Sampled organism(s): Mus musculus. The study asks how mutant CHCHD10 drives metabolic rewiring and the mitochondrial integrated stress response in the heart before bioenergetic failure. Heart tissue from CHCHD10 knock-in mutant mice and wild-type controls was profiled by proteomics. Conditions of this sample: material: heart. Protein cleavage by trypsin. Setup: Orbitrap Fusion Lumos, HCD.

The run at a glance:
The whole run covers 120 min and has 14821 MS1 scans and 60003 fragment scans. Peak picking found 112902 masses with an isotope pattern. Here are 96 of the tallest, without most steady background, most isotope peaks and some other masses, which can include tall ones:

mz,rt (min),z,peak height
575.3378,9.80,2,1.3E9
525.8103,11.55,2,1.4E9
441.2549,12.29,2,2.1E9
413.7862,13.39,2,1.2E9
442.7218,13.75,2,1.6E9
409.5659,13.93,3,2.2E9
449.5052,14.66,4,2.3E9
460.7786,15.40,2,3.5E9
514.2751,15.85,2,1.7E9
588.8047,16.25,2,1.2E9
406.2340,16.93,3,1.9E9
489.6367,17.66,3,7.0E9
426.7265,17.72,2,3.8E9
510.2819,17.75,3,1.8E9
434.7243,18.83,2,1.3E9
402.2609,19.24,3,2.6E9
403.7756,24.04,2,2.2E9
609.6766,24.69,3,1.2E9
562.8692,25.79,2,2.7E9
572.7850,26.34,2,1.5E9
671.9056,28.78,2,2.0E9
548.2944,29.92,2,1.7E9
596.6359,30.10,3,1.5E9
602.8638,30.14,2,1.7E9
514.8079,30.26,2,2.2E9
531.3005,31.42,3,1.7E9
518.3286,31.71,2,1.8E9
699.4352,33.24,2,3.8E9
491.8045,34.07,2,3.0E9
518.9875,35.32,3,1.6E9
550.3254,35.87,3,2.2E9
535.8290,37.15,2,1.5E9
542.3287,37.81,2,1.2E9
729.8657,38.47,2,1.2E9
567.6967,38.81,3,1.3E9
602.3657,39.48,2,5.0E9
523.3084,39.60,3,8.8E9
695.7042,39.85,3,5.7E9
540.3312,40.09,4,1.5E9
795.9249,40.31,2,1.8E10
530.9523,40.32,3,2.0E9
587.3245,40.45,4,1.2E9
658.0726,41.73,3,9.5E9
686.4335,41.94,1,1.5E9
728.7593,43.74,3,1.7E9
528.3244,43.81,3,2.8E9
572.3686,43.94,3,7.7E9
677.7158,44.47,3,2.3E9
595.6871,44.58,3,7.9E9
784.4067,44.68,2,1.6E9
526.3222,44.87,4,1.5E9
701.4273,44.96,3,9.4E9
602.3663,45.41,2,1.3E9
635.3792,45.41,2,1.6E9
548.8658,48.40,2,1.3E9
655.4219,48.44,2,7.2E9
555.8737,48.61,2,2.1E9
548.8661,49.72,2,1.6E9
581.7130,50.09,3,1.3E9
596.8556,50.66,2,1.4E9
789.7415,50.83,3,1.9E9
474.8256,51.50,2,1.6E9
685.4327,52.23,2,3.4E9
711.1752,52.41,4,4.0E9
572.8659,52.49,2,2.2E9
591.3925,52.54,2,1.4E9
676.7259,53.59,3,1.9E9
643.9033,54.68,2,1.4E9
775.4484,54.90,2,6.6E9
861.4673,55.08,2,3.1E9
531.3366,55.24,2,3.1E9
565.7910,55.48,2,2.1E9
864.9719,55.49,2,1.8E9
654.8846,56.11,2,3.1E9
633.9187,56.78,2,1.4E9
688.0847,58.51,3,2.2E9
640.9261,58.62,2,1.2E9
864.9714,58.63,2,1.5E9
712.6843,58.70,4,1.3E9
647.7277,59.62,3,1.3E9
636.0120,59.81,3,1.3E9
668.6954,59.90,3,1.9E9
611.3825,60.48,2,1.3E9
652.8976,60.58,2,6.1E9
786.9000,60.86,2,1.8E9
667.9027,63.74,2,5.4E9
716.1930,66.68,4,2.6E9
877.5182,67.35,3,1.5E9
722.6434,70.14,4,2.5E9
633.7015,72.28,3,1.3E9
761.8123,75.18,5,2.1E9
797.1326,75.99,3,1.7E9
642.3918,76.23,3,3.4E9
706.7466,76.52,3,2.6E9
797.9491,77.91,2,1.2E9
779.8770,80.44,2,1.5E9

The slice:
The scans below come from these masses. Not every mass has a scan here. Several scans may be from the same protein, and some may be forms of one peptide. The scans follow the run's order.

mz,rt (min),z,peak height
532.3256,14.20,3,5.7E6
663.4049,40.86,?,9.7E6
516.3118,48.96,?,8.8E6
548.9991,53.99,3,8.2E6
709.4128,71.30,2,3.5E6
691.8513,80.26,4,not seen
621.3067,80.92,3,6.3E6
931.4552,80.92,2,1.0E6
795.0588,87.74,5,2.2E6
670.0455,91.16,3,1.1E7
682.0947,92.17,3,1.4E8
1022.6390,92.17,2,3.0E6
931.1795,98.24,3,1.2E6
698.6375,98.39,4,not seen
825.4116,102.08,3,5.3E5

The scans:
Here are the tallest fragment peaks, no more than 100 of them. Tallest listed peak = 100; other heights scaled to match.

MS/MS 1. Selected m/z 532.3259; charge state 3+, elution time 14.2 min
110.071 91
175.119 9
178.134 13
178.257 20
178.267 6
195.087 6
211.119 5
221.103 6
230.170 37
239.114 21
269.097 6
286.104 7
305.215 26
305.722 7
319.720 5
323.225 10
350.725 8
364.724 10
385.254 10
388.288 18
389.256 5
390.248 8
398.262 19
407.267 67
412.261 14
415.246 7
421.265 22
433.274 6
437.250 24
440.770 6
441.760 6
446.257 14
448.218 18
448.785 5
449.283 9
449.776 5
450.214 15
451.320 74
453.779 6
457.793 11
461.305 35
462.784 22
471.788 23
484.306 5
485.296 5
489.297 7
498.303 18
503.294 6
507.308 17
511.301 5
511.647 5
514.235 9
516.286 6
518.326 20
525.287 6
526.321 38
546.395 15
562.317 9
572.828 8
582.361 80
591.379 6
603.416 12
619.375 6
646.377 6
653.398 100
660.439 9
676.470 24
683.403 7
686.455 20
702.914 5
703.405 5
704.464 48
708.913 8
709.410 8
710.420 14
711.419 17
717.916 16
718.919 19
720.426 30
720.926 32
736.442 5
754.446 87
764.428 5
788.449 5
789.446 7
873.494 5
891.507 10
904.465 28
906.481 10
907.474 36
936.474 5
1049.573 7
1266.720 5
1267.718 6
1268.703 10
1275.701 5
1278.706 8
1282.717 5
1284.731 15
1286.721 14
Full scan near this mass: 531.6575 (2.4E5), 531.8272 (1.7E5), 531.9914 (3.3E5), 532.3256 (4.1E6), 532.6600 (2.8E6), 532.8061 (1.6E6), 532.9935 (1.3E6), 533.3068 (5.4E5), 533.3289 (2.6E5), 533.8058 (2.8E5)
Leading candidate: IK(+304.21)GTHTAMK(+304.21)
Confidence: 99%
Annotated peaks: 451.320 [y1] | 582.361 [y2] | 653.398 [y3] | 754.446 [y4] | 891.507 [y5] | 446.257 [y5++] | 1049.573 [y7] | 525.287 [y7++] | 546.395 [b2] | 603.416 [b3] | 704.464 [b4] | 421.265 [b5++] | 471.788 [b6++] | 507.308 [b7++] | 572.828 [b8++] | 736.442 [y4-H2O] | 873.494 [y5-H2O] | 437.250 [y5-H2O++] | 516.286 [y7-H2O++] | 686.455 [b4-H2O] | 412.261 [b5-H2O++] | 462.784 [b6-H2O++] | 498.303 [b7-H2O++] | 676.470 [a4] | 526.321 [p-H2O+++] | 211.119 [TH-CO internal] | 221.103 [TH-H2O internal] | 239.114 [TH internal] | 591.379 [K(+304.21)GT internal] | 110.071 [imm(H)] | 305.215 [tag ion]

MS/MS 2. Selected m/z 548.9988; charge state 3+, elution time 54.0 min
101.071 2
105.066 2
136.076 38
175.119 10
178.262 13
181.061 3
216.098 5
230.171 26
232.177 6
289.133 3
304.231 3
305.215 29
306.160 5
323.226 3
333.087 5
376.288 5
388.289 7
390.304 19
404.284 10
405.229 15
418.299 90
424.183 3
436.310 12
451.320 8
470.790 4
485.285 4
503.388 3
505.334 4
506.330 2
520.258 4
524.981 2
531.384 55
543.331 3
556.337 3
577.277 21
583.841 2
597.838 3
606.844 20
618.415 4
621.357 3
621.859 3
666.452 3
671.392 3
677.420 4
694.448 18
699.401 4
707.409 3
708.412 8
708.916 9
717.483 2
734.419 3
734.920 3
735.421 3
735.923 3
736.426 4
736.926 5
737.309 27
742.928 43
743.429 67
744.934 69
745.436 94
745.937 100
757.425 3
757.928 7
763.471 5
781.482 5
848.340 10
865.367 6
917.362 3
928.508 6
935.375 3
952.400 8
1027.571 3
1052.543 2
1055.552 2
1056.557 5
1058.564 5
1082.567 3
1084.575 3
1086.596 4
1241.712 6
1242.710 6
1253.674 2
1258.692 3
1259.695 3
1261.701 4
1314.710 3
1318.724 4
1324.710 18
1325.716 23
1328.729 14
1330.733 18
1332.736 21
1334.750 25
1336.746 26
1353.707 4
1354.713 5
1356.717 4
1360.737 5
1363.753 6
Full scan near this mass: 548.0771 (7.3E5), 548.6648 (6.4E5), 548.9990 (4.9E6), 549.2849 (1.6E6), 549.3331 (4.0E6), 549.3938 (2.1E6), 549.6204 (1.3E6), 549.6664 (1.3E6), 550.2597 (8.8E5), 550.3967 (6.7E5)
Leading candidate: (+304.21)-VTLVSAAPEK(+304.21) and a sodium ion in place of a proton (+21.982 Da), position not fixed by the fragments
Confidence: 30%
Annotated peaks: 451.320 [y1] | 699.401 [y3] | 928.508 [y6] | 1027.571 [y7] | 1241.712 [y9] | 621.357 [y9++] | 404.284 [b1] | 505.334 [b2] | 618.415 [b3] | 717.483 [b4] | 376.288 [a1] | 543.331 [p-NH3+++] | 305.215 [tag ion] | 621.859 [y9++ isotope] | 1242.710 [y9 isotope]

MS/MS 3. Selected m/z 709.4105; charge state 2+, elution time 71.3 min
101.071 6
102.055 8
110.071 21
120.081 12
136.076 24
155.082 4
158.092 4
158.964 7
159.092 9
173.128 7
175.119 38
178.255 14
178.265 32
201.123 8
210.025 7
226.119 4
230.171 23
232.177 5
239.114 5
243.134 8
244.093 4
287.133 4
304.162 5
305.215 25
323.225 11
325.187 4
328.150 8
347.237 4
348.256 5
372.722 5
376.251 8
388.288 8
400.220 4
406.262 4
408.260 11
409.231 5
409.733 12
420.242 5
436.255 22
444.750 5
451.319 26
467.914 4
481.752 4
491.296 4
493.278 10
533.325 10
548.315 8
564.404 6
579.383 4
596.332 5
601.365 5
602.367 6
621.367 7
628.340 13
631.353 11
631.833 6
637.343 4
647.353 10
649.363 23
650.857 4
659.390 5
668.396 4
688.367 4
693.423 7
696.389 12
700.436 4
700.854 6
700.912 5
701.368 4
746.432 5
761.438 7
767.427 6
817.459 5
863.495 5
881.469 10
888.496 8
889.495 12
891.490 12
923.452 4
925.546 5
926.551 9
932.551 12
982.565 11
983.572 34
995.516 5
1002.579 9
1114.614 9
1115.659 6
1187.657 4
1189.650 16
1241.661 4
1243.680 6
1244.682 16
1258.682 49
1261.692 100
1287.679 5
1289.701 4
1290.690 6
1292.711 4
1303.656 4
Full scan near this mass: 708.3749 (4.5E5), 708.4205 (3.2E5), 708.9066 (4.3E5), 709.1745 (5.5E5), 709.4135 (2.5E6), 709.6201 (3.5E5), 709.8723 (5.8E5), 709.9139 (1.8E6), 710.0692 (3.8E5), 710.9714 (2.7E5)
Leading candidate: (+304.21)-MGPGIGAILER
Confidence: 99%
Annotated peaks: 175.119 [y1] | 304.162 [y2] | 601.365 [y5] | 925.546 [y9] | 982.565 [y10] | 436.255 [b1] | 493.278 [b2] | 647.353 [b4] | 817.459 [b6] | 888.496 [b7] | 158.092 [y1-NH3] | 287.133 [y2-NH3] | 400.220 [y3-NH3] | 983.572 [b8-H2O] | 408.260 [a1] | 102.055 [imm(E)] | 305.215 [tag ion]

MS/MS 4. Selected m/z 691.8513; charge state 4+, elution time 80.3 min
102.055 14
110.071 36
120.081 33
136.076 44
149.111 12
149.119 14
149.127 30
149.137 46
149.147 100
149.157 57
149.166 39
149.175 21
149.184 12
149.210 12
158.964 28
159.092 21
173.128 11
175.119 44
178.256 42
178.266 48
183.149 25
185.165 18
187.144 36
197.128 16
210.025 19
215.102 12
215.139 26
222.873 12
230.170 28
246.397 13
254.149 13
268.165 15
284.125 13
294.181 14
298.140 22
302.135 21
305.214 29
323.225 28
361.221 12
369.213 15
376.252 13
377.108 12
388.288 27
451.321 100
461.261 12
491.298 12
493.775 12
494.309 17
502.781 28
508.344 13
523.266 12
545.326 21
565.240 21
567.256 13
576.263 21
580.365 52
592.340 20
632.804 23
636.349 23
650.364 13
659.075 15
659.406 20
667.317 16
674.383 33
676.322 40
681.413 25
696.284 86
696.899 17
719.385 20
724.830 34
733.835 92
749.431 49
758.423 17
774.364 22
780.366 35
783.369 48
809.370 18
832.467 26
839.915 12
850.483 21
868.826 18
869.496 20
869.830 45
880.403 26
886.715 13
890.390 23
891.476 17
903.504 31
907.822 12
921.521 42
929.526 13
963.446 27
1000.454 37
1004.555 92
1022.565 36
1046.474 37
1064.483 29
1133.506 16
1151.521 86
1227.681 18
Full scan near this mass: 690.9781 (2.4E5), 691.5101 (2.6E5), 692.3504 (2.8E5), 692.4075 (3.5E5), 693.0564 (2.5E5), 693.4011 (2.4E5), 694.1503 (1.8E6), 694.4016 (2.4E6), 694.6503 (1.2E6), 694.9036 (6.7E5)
Leading candidate: LGTLHGGLTATLVDSISTM(+15.99)ALMC(+57.02)TER
Confidence: 90%
Annotated peaks: 175.119 [y1] | 565.240 [y4] | 696.284 [y5] | 809.370 [y6] | 880.403 [y7] | 636.349 [b7] | 749.431 [b8] | 850.483 [b9] | 921.521 [b10] | 461.261 [b10++] | 1022.565 [b11] | 963.446 [y8-CH4SO] | 1064.483 [y9-CH4SO] | 1151.521 [y10-CH4SO] | 254.149 [b3-H2O] | 832.467 [b9-H2O] | 903.504 [b10-H2O] | 1004.555 [b11-H2O] | 502.781 [b11-H2O++] | 284.125 [VDS-H2O internal] | 302.135 [VDS internal] | 102.055 [imm(E)] | 110.071 [imm(H)]

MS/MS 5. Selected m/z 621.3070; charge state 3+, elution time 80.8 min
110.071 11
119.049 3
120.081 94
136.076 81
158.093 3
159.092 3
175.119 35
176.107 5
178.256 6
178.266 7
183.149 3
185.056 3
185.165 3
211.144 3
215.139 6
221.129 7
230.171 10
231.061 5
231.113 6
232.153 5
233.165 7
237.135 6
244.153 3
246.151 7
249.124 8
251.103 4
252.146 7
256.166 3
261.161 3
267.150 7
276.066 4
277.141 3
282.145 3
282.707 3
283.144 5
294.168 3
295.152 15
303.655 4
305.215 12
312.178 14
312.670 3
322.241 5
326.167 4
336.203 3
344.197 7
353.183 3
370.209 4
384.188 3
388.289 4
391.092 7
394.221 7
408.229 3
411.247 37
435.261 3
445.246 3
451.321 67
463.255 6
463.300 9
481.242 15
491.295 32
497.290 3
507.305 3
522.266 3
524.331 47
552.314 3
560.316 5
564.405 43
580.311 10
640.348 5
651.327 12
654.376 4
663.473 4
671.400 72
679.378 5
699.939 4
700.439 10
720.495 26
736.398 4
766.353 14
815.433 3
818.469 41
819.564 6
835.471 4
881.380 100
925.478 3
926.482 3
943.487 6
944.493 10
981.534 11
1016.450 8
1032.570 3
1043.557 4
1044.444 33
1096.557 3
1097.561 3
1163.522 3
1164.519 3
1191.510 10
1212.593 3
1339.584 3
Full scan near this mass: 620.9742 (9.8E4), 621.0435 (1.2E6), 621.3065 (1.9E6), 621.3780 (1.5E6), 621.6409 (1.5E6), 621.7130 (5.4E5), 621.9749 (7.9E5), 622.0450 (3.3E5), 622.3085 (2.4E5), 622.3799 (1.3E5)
Leading candidate: (+304.21)-WC(+57.02)DDYFFIVHR
Confidence: 99%
Annotated peaks: 175.119 [y1] | 312.178 [y2] | 411.247 [y3] | 524.331 [y4] | 671.400 [y5] | 336.203 [y5++] | 818.469 [y6] | 981.534 [y7] | 1096.557 [y8] | 491.295 [b1] | 651.327 [b2] | 766.353 [b3] | 881.380 [b4] | 1044.444 [b5] | 1191.510 [b6] | 158.093 [y1-NH3] | 294.168 [y2-H2O] | 295.152 [y2-NH3] | 394.221 [y3-NH3] | 507.305 [y4-NH3] | 654.376 [y5-NH3] | 463.300 [a1] | 1016.450 [a5] | 1163.522 [a6] | 231.061 [DD internal] | 233.165 [FI-CO internal] | 237.135 [VH internal] | 261.161 [FI internal] | 276.066 [C(+57.02)D internal] | 391.092 [C(+57.02)DD internal] | 408.229 [FFI internal] | 497.290 [FIVH internal] | 110.071 [imm(H)] | 120.081 [imm(F)] | 136.076 [imm(Y)] | 159.092 [imm(W)] | 305.215 [tag ion] | 1097.561 [y8 isotope] | 1164.519 [a6 isotope]

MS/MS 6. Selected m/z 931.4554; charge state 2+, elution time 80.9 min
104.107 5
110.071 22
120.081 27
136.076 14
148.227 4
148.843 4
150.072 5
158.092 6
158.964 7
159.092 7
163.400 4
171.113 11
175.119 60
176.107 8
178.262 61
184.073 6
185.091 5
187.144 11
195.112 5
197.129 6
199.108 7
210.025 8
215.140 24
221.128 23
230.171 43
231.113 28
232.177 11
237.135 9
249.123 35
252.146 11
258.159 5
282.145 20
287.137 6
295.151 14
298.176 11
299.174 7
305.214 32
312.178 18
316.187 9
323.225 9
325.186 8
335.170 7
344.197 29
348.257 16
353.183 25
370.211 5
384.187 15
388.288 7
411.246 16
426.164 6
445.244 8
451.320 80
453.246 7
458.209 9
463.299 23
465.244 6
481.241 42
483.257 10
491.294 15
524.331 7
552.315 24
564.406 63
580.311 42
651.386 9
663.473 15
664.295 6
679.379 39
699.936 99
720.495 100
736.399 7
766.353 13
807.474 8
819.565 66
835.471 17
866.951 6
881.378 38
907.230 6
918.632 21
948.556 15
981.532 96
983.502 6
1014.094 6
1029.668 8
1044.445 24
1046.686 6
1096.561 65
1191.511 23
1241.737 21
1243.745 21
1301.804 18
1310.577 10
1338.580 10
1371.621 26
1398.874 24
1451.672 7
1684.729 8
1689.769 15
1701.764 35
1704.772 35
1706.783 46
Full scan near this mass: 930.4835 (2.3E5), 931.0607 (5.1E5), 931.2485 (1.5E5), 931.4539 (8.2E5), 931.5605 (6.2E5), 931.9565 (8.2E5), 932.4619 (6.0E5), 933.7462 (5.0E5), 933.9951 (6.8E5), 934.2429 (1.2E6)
The same neutral mass as scan 5, at another charge and at about the same time. The peaks in common include that scan's b5, b6, y1, y2, y3, y4, y7 and y8.
Leading candidate: (+304.21)-WC(+57.02)DDYFFIVHR
Confidence: 99%
Annotated peaks: 175.119 [y1] | 312.178 [y2] | 411.246 [y3] | 524.331 [y4] | 981.532 [y7] | 1096.561 [y8] | 1371.621 [y10] | 491.294 [b1] | 766.353 [b3] | 881.378 [b4] | 1044.445 [b5] | 1191.511 [b6] | 1338.580 [b7] | 1451.672 [b8] | 158.092 [y1-NH3] | 295.151 [y2-NH3] | 463.299 [a1] | 426.164 [DYF internal] | 458.209 [YFF internal] | 110.071 [imm(H)] | 120.081 [imm(F)] | 136.076 [imm(Y)] | 159.092 [imm(W)] | 305.214 [tag ion]

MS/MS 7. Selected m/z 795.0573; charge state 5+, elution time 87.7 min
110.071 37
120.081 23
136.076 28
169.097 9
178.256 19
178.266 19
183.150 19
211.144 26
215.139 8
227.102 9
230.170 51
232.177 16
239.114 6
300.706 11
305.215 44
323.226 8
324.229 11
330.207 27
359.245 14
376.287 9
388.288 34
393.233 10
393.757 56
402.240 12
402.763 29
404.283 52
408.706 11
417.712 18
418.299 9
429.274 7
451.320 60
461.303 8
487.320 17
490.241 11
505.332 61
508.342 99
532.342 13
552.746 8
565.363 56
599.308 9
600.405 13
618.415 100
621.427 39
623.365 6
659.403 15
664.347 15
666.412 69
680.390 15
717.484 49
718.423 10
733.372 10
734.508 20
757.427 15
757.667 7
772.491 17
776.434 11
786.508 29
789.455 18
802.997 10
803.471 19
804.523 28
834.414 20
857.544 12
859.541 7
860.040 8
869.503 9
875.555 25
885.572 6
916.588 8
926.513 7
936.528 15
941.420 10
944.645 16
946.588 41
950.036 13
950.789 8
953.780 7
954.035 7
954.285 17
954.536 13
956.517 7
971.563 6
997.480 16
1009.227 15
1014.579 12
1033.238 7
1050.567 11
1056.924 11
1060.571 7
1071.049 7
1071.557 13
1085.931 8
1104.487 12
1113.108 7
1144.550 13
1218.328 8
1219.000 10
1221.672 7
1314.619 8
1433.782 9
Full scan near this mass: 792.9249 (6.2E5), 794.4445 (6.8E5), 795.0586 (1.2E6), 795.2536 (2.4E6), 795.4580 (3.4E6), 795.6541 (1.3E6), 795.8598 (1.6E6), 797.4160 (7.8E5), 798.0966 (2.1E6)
Leading candidate: (+304.21)-VTLVSAAPEK(+304.21)LIC(+57.02)EMK(+304.21)VEEQHTNK(+304.21)
Confidence: 99%
Annotated peaks: 451.320 [y1] | 565.363 [y2] | 666.412 [y3] | 803.471 [y4] | 402.240 [y4++] | 1060.571 [y6] | 926.513 [y10++] | 1071.049 [y12++] | 1009.227 [y17+++] | 404.283 [b1] | 505.332 [b2] | 618.415 [b3] | 717.484 [b4] | 804.523 [b5] | 875.555 [b6] | 946.588 [b7] | 802.997 [b10++] | 859.541 [b11++] | 1056.924 [b20+++] | 393.233 [y4-H2O++] | 487.320 [b2-H2O] | 600.405 [b3-H2O] | 786.508 [b5-H2O] | 857.544 [b6-H2O] | 376.287 [a1] | 659.403 [PEK(+304.21) internal] | 772.491 [PEK(+304.21)L internal] | 885.572 [PEK(+304.21)LI internal] | 110.071 [imm(H)] | 305.215 [tag ion] | 860.040 [b11++ isotope] | 1071.557 [y12++ isotope]

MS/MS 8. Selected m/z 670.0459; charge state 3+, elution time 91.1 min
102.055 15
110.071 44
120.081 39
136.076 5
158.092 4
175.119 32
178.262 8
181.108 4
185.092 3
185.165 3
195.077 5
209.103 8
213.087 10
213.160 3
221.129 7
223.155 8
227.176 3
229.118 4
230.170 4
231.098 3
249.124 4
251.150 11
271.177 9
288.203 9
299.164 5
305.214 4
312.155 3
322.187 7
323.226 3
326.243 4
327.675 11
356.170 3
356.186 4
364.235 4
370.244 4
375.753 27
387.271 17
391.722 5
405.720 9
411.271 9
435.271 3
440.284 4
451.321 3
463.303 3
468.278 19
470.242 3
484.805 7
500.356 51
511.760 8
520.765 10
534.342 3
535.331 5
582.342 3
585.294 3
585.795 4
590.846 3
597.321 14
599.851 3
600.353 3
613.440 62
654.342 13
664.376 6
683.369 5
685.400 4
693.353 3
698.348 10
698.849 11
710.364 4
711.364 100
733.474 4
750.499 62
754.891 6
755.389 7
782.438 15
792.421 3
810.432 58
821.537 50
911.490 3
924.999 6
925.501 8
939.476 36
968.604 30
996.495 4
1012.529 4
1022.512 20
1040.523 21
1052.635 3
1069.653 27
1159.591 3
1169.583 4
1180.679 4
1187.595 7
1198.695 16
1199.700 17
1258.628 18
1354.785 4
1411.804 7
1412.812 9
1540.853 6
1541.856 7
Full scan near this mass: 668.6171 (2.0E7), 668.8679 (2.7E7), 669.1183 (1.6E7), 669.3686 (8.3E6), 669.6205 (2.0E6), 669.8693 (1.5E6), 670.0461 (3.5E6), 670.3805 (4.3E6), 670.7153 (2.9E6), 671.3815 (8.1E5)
Leading candidate: (+304.21)-YEGGVETFAHLIVLR
Confidence: 99%
Annotated peaks: 175.119 [y1] | 288.203 [y2] | 387.271 [y3] | 500.356 [y4] | 613.440 [y5] | 750.499 [y6] | 375.753 [y6++] | 821.537 [y7] | 411.271 [y7++] | 968.604 [y8] | 484.805 [y8++] | 1069.653 [y9] | 535.331 [y9++] | 1198.695 [y10] | 599.851 [y10++] | 1354.785 [y12] | 1411.804 [y13] | 1540.853 [y14] | 468.278 [b1] | 597.321 [b2] | 654.342 [b3] | 711.364 [b4] | 810.432 [b5] | 939.476 [b6] | 1040.523 [b7] | 1187.595 [b8] | 1258.628 [b9] | 698.348 [b10++] | 754.891 [b11++] | 158.092 [y1-NH3] | 271.177 [y2-NH3] | 370.244 [y3-NH3] | 733.474 [y6-NH3] | 1052.635 [y9-NH3] | 1180.679 [y10-H2O] | 590.846 [y10-H2O++] | 693.353 [b4-H2O] | 792.421 [b5-H2O] | 1022.512 [b7-H2O] | 1169.583 [b8-H2O] | 440.284 [a1] | 683.369 [a4] | 782.438 [a5] | 1012.529 [a7] | 1159.591 [a8] | 664.376 [p-NH3+++] | 181.108 [AH-CO internal] | 185.165 [IV-CO internal] | 209.103 [AH internal] | 213.087 [ET-H2O internal] | 213.160 [IV internal] | 221.129 [TF-CO internal] | 223.155 [HL-CO internal] | 227.176 [LI internal] | 229.118 [VE internal] | 231.098 [ET internal] | 249.124 [TF internal] | 251.150 [HL internal] | 322.187 [AHL internal] | 326.243 [LIV internal] | 356.170 [FAH internal] | 364.235 [HLI internal] | 435.271 [AHLI internal] | 463.303 [HLIV internal] | 102.055 [imm(E)] | 110.071 [imm(H)] | 120.081 [imm(F)] | 136.076 [imm(Y)] | 305.214 [tag ion] | 600.353 [y10++ isotope] | 698.849 [b10++ isotope] | 755.389 [b11++ isotope] | 1199.700 [y10 isotope] | 1412.812 [y13 isotope] | 1541.856 [y14 isotope]

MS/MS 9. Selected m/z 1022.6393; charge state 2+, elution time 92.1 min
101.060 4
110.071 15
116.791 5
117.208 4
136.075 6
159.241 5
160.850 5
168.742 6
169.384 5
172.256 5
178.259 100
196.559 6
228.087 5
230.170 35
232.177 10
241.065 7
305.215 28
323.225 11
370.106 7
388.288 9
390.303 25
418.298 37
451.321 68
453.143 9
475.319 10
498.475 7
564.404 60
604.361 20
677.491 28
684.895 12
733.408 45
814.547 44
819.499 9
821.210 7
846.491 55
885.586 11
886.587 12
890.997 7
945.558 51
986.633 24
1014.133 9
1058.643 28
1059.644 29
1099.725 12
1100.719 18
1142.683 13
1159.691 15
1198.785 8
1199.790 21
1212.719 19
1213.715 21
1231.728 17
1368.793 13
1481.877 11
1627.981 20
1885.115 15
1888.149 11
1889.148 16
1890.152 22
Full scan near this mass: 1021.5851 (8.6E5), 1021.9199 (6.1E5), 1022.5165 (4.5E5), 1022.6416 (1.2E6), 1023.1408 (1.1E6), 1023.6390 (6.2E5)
Leading candidate: (+304.21)-IGEEIVITAHILK(+304.21)
Confidence: 99%
Annotated peaks: 451.321 [y1] | 564.404 [y2] | 677.491 [y3] | 814.547 [y4] | 885.586 [y5] | 986.633 [y6] | 1099.725 [y7] | 1198.785 [y8] | 418.298 [b1] | 475.319 [b2] | 604.361 [b3] | 733.408 [b4] | 846.491 [b5] | 945.558 [b6] | 1058.643 [b7] | 1159.691 [b8] | 1212.719 [b9-H2O] | 390.303 [a1] | 1014.133 [p-NH3++] | 110.071 [imm(H)] | 305.215 [tag ion] | 1059.644 [b7 isotope] | 1213.715 [b9-H2O isotope]

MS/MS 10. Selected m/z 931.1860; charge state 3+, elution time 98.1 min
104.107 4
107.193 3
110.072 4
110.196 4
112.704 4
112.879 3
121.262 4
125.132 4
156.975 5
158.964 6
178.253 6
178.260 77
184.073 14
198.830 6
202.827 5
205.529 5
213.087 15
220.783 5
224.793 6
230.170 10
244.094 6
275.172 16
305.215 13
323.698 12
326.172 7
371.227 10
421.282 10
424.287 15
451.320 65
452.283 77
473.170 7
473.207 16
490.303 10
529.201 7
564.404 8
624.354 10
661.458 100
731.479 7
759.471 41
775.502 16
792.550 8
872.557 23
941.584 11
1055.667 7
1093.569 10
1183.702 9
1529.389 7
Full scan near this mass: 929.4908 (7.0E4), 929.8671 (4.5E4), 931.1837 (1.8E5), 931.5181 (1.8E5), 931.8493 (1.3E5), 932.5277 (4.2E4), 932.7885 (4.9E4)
Leading candidate: (+304.21)-FPPLISINENDPDLM(+15.99)NPIK(+304.21)
Confidence: 90%
Annotated peaks: 451.320 [y1] | 564.404 [y2] | 661.458 [y3] | 775.502 [y4] | 624.354 [y8++] | 452.283 [b1] | 759.471 [b4] | 872.557 [b5] | 1183.702 [y8-CH4SO] | 941.584 [b6-H2O] | 424.287 [a1] | 731.479 [a4] | 213.087 [DP internal] | 244.094 [NE internal] | 326.172 [PDL internal] | 421.282 [PPLI internal] | 473.207 [PDLM(+15.99) internal] | 305.215 [tag ion]

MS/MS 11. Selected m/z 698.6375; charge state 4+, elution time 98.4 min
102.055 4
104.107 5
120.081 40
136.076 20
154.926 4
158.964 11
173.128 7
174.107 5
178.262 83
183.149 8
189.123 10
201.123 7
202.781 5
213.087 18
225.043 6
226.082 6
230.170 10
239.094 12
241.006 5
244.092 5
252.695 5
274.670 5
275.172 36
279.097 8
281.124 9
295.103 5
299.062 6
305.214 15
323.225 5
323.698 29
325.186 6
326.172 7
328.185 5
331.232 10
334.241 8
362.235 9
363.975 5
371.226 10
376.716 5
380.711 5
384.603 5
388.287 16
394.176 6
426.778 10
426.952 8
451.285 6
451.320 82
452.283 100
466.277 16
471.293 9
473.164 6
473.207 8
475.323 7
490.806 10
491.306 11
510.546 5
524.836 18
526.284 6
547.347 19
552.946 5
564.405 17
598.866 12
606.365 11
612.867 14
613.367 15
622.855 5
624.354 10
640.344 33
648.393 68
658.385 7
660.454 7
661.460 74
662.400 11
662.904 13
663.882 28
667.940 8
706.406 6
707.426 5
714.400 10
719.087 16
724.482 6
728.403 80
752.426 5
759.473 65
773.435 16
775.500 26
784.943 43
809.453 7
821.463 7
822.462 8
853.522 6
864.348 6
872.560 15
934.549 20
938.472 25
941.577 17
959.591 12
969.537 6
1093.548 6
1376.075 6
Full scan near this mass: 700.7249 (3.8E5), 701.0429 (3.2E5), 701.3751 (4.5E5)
Same neutral mass as scan 10, at another charge and at about the same time. Shared peaks include scan 10's b1, b4, b5, y1, y2, y3, y4 and y8++.
Leading candidate: (+304.21)-FPPLISINENDPDLM(+15.99)NPIK(+304.21)
Confidence: 99%
Annotated peaks: 451.320 [y1] | 564.405 [y2] | 661.460 [y3] | 331.232 [y3++] | 775.500 [y4] | 624.354 [y8++] | 452.283 [b1] | 759.473 [b4] | 872.560 [b5] | 959.591 [b6] | 941.577 [b6-H2O] | 325.186 [NPI internal] | 326.172 [PDL internal] | 473.164 [NEND internal] | 473.207 [PDLM(+15.99) internal] | 102.055 [imm(E)] | 120.081 [imm(F)] | 305.214 [tag ion]

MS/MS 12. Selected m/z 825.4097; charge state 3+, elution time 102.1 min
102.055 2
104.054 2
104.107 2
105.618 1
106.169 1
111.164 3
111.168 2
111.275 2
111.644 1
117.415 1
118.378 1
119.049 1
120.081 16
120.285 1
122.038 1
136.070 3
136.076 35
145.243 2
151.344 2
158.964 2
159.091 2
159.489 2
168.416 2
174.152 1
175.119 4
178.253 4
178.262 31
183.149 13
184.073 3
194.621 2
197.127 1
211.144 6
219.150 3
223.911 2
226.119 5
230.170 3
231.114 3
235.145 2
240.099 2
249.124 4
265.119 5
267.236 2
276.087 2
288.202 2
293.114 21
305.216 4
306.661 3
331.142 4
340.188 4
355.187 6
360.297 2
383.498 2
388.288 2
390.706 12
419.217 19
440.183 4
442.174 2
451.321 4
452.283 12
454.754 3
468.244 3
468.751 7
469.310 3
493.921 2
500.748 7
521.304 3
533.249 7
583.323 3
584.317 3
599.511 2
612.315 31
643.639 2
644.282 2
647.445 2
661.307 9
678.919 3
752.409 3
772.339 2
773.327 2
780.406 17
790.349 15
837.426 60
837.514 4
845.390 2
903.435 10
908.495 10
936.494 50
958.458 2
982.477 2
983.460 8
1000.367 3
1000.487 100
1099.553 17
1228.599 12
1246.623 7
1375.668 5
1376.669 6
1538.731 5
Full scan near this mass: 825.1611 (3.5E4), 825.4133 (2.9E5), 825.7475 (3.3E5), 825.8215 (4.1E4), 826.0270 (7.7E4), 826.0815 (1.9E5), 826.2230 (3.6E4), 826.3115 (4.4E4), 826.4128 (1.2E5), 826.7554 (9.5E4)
Leading candidate: (+304.21)-FC(+57.02)PAGVYEFVPLEQGD(-18.01)GFR
Confidence: 85%
Annotated peaks: 175.119 [y1] | 533.249 [y5] | 661.307 [y6] | 790.349 [y7] | 903.435 [y8] | 1000.487 [y9] | 500.748 [y9++] | 1246.623 [y11] | 1538.731 [y13] | 452.283 [b1] | 612.315 [b2] | 780.406 [b4] | 837.426 [b5] | 936.494 [b6] | 1099.553 [b7] | 1228.599 [b8] | 1375.668 [b9] | 644.282 [y6-NH3] | 772.339 [y7-H2O] | 773.327 [y7-NH3] | 982.477 [y9-H2O] | 983.460 [y9-NH3] | 584.317 [a2] | 752.409 [a4] | 908.495 [a6] | 183.149 [PL-CO internal] | 197.127 [VP internal] | 211.144 [PL internal] | 226.119 [PAG internal] | 265.119 [YE-CO internal] | 293.114 [YE internal] | 340.188 [PLE internal] | 440.183 [YEF internal] | 468.244 [PLEQ internal] | 102.055 [imm(E)] | 120.081 [imm(F)] | 136.076 [imm(Y)] | 305.216 [tag ion] | 1376.669 [b9 isotope]

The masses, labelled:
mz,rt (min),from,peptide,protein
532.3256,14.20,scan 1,IK(+304.21)GTHTAMK(+304.21),Etfdh
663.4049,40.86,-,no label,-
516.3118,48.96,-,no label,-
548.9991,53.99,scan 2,"(+304.21)-VTLVSAAPEK(+304.21), carrying a sodium ion in place of a proton (+21.982 Da) at an undetermined site (only a guess)","Acot13, if the peptide is right"
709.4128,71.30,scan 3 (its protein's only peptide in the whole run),(+304.21)-MGPGIGAILER,Myef2 (rests on one peptide)
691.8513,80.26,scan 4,LGTLHGGLTATLVDSISTM(+15.99)ALMC(+57.02)TER,Acot13
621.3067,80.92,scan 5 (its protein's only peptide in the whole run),(+304.21)-WC(+57.02)DDYFFIVHR,Cpox (rests on one peptide)
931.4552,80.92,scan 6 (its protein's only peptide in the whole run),(+304.21)-WC(+57.02)DDYFFIVHR,Cpox (rests on one peptide)
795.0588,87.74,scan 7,(+304.21)-VTLVSAAPEK(+304.21)LIC(+57.02)EMK(+304.21)VEEQHTNK(+304.21),Acot13
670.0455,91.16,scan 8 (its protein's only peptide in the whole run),(+304.21)-YEGGVETFAHLIVLR,Orm1 (rests on one peptide)
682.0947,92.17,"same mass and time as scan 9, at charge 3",(+304.21)-IGEEIVITAHILK(+304.21),Acot13
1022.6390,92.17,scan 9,(+304.21)-IGEEIVITAHILK(+304.21),Acot13
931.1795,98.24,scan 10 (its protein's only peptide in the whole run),(+304.21)-FPPLISINENDPDLM(+15.99)NPIK(+304.21),Mtnd5 (rests on one peptide)
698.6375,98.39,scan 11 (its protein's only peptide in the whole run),(+304.21)-FPPLISINENDPDLM(+15.99)NPIK(+304.21),Mtnd5 (rests on one peptide)
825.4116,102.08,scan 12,(+304.21)-FC(+57.02)PAGVYEFVPLEQGD(-18.01)GFR,Etfdh

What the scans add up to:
- Scans 1 and 12: 2 peptides of Electron transfer flavoprotein-ubiquinone oxidoreductase, mitochondrial (Etfdh, Q921G7). These scans cover residues 396-404 and 559-577 of its 616 residues.
- Scans 4, 7 and 9: 3 peptides of Acyl-coenzyme A thioesterase 13 (Acot13, Q9CQR4). These scans cover residues 28-77 and 96-108 of its 140 residues. Scan 2 may belong here too.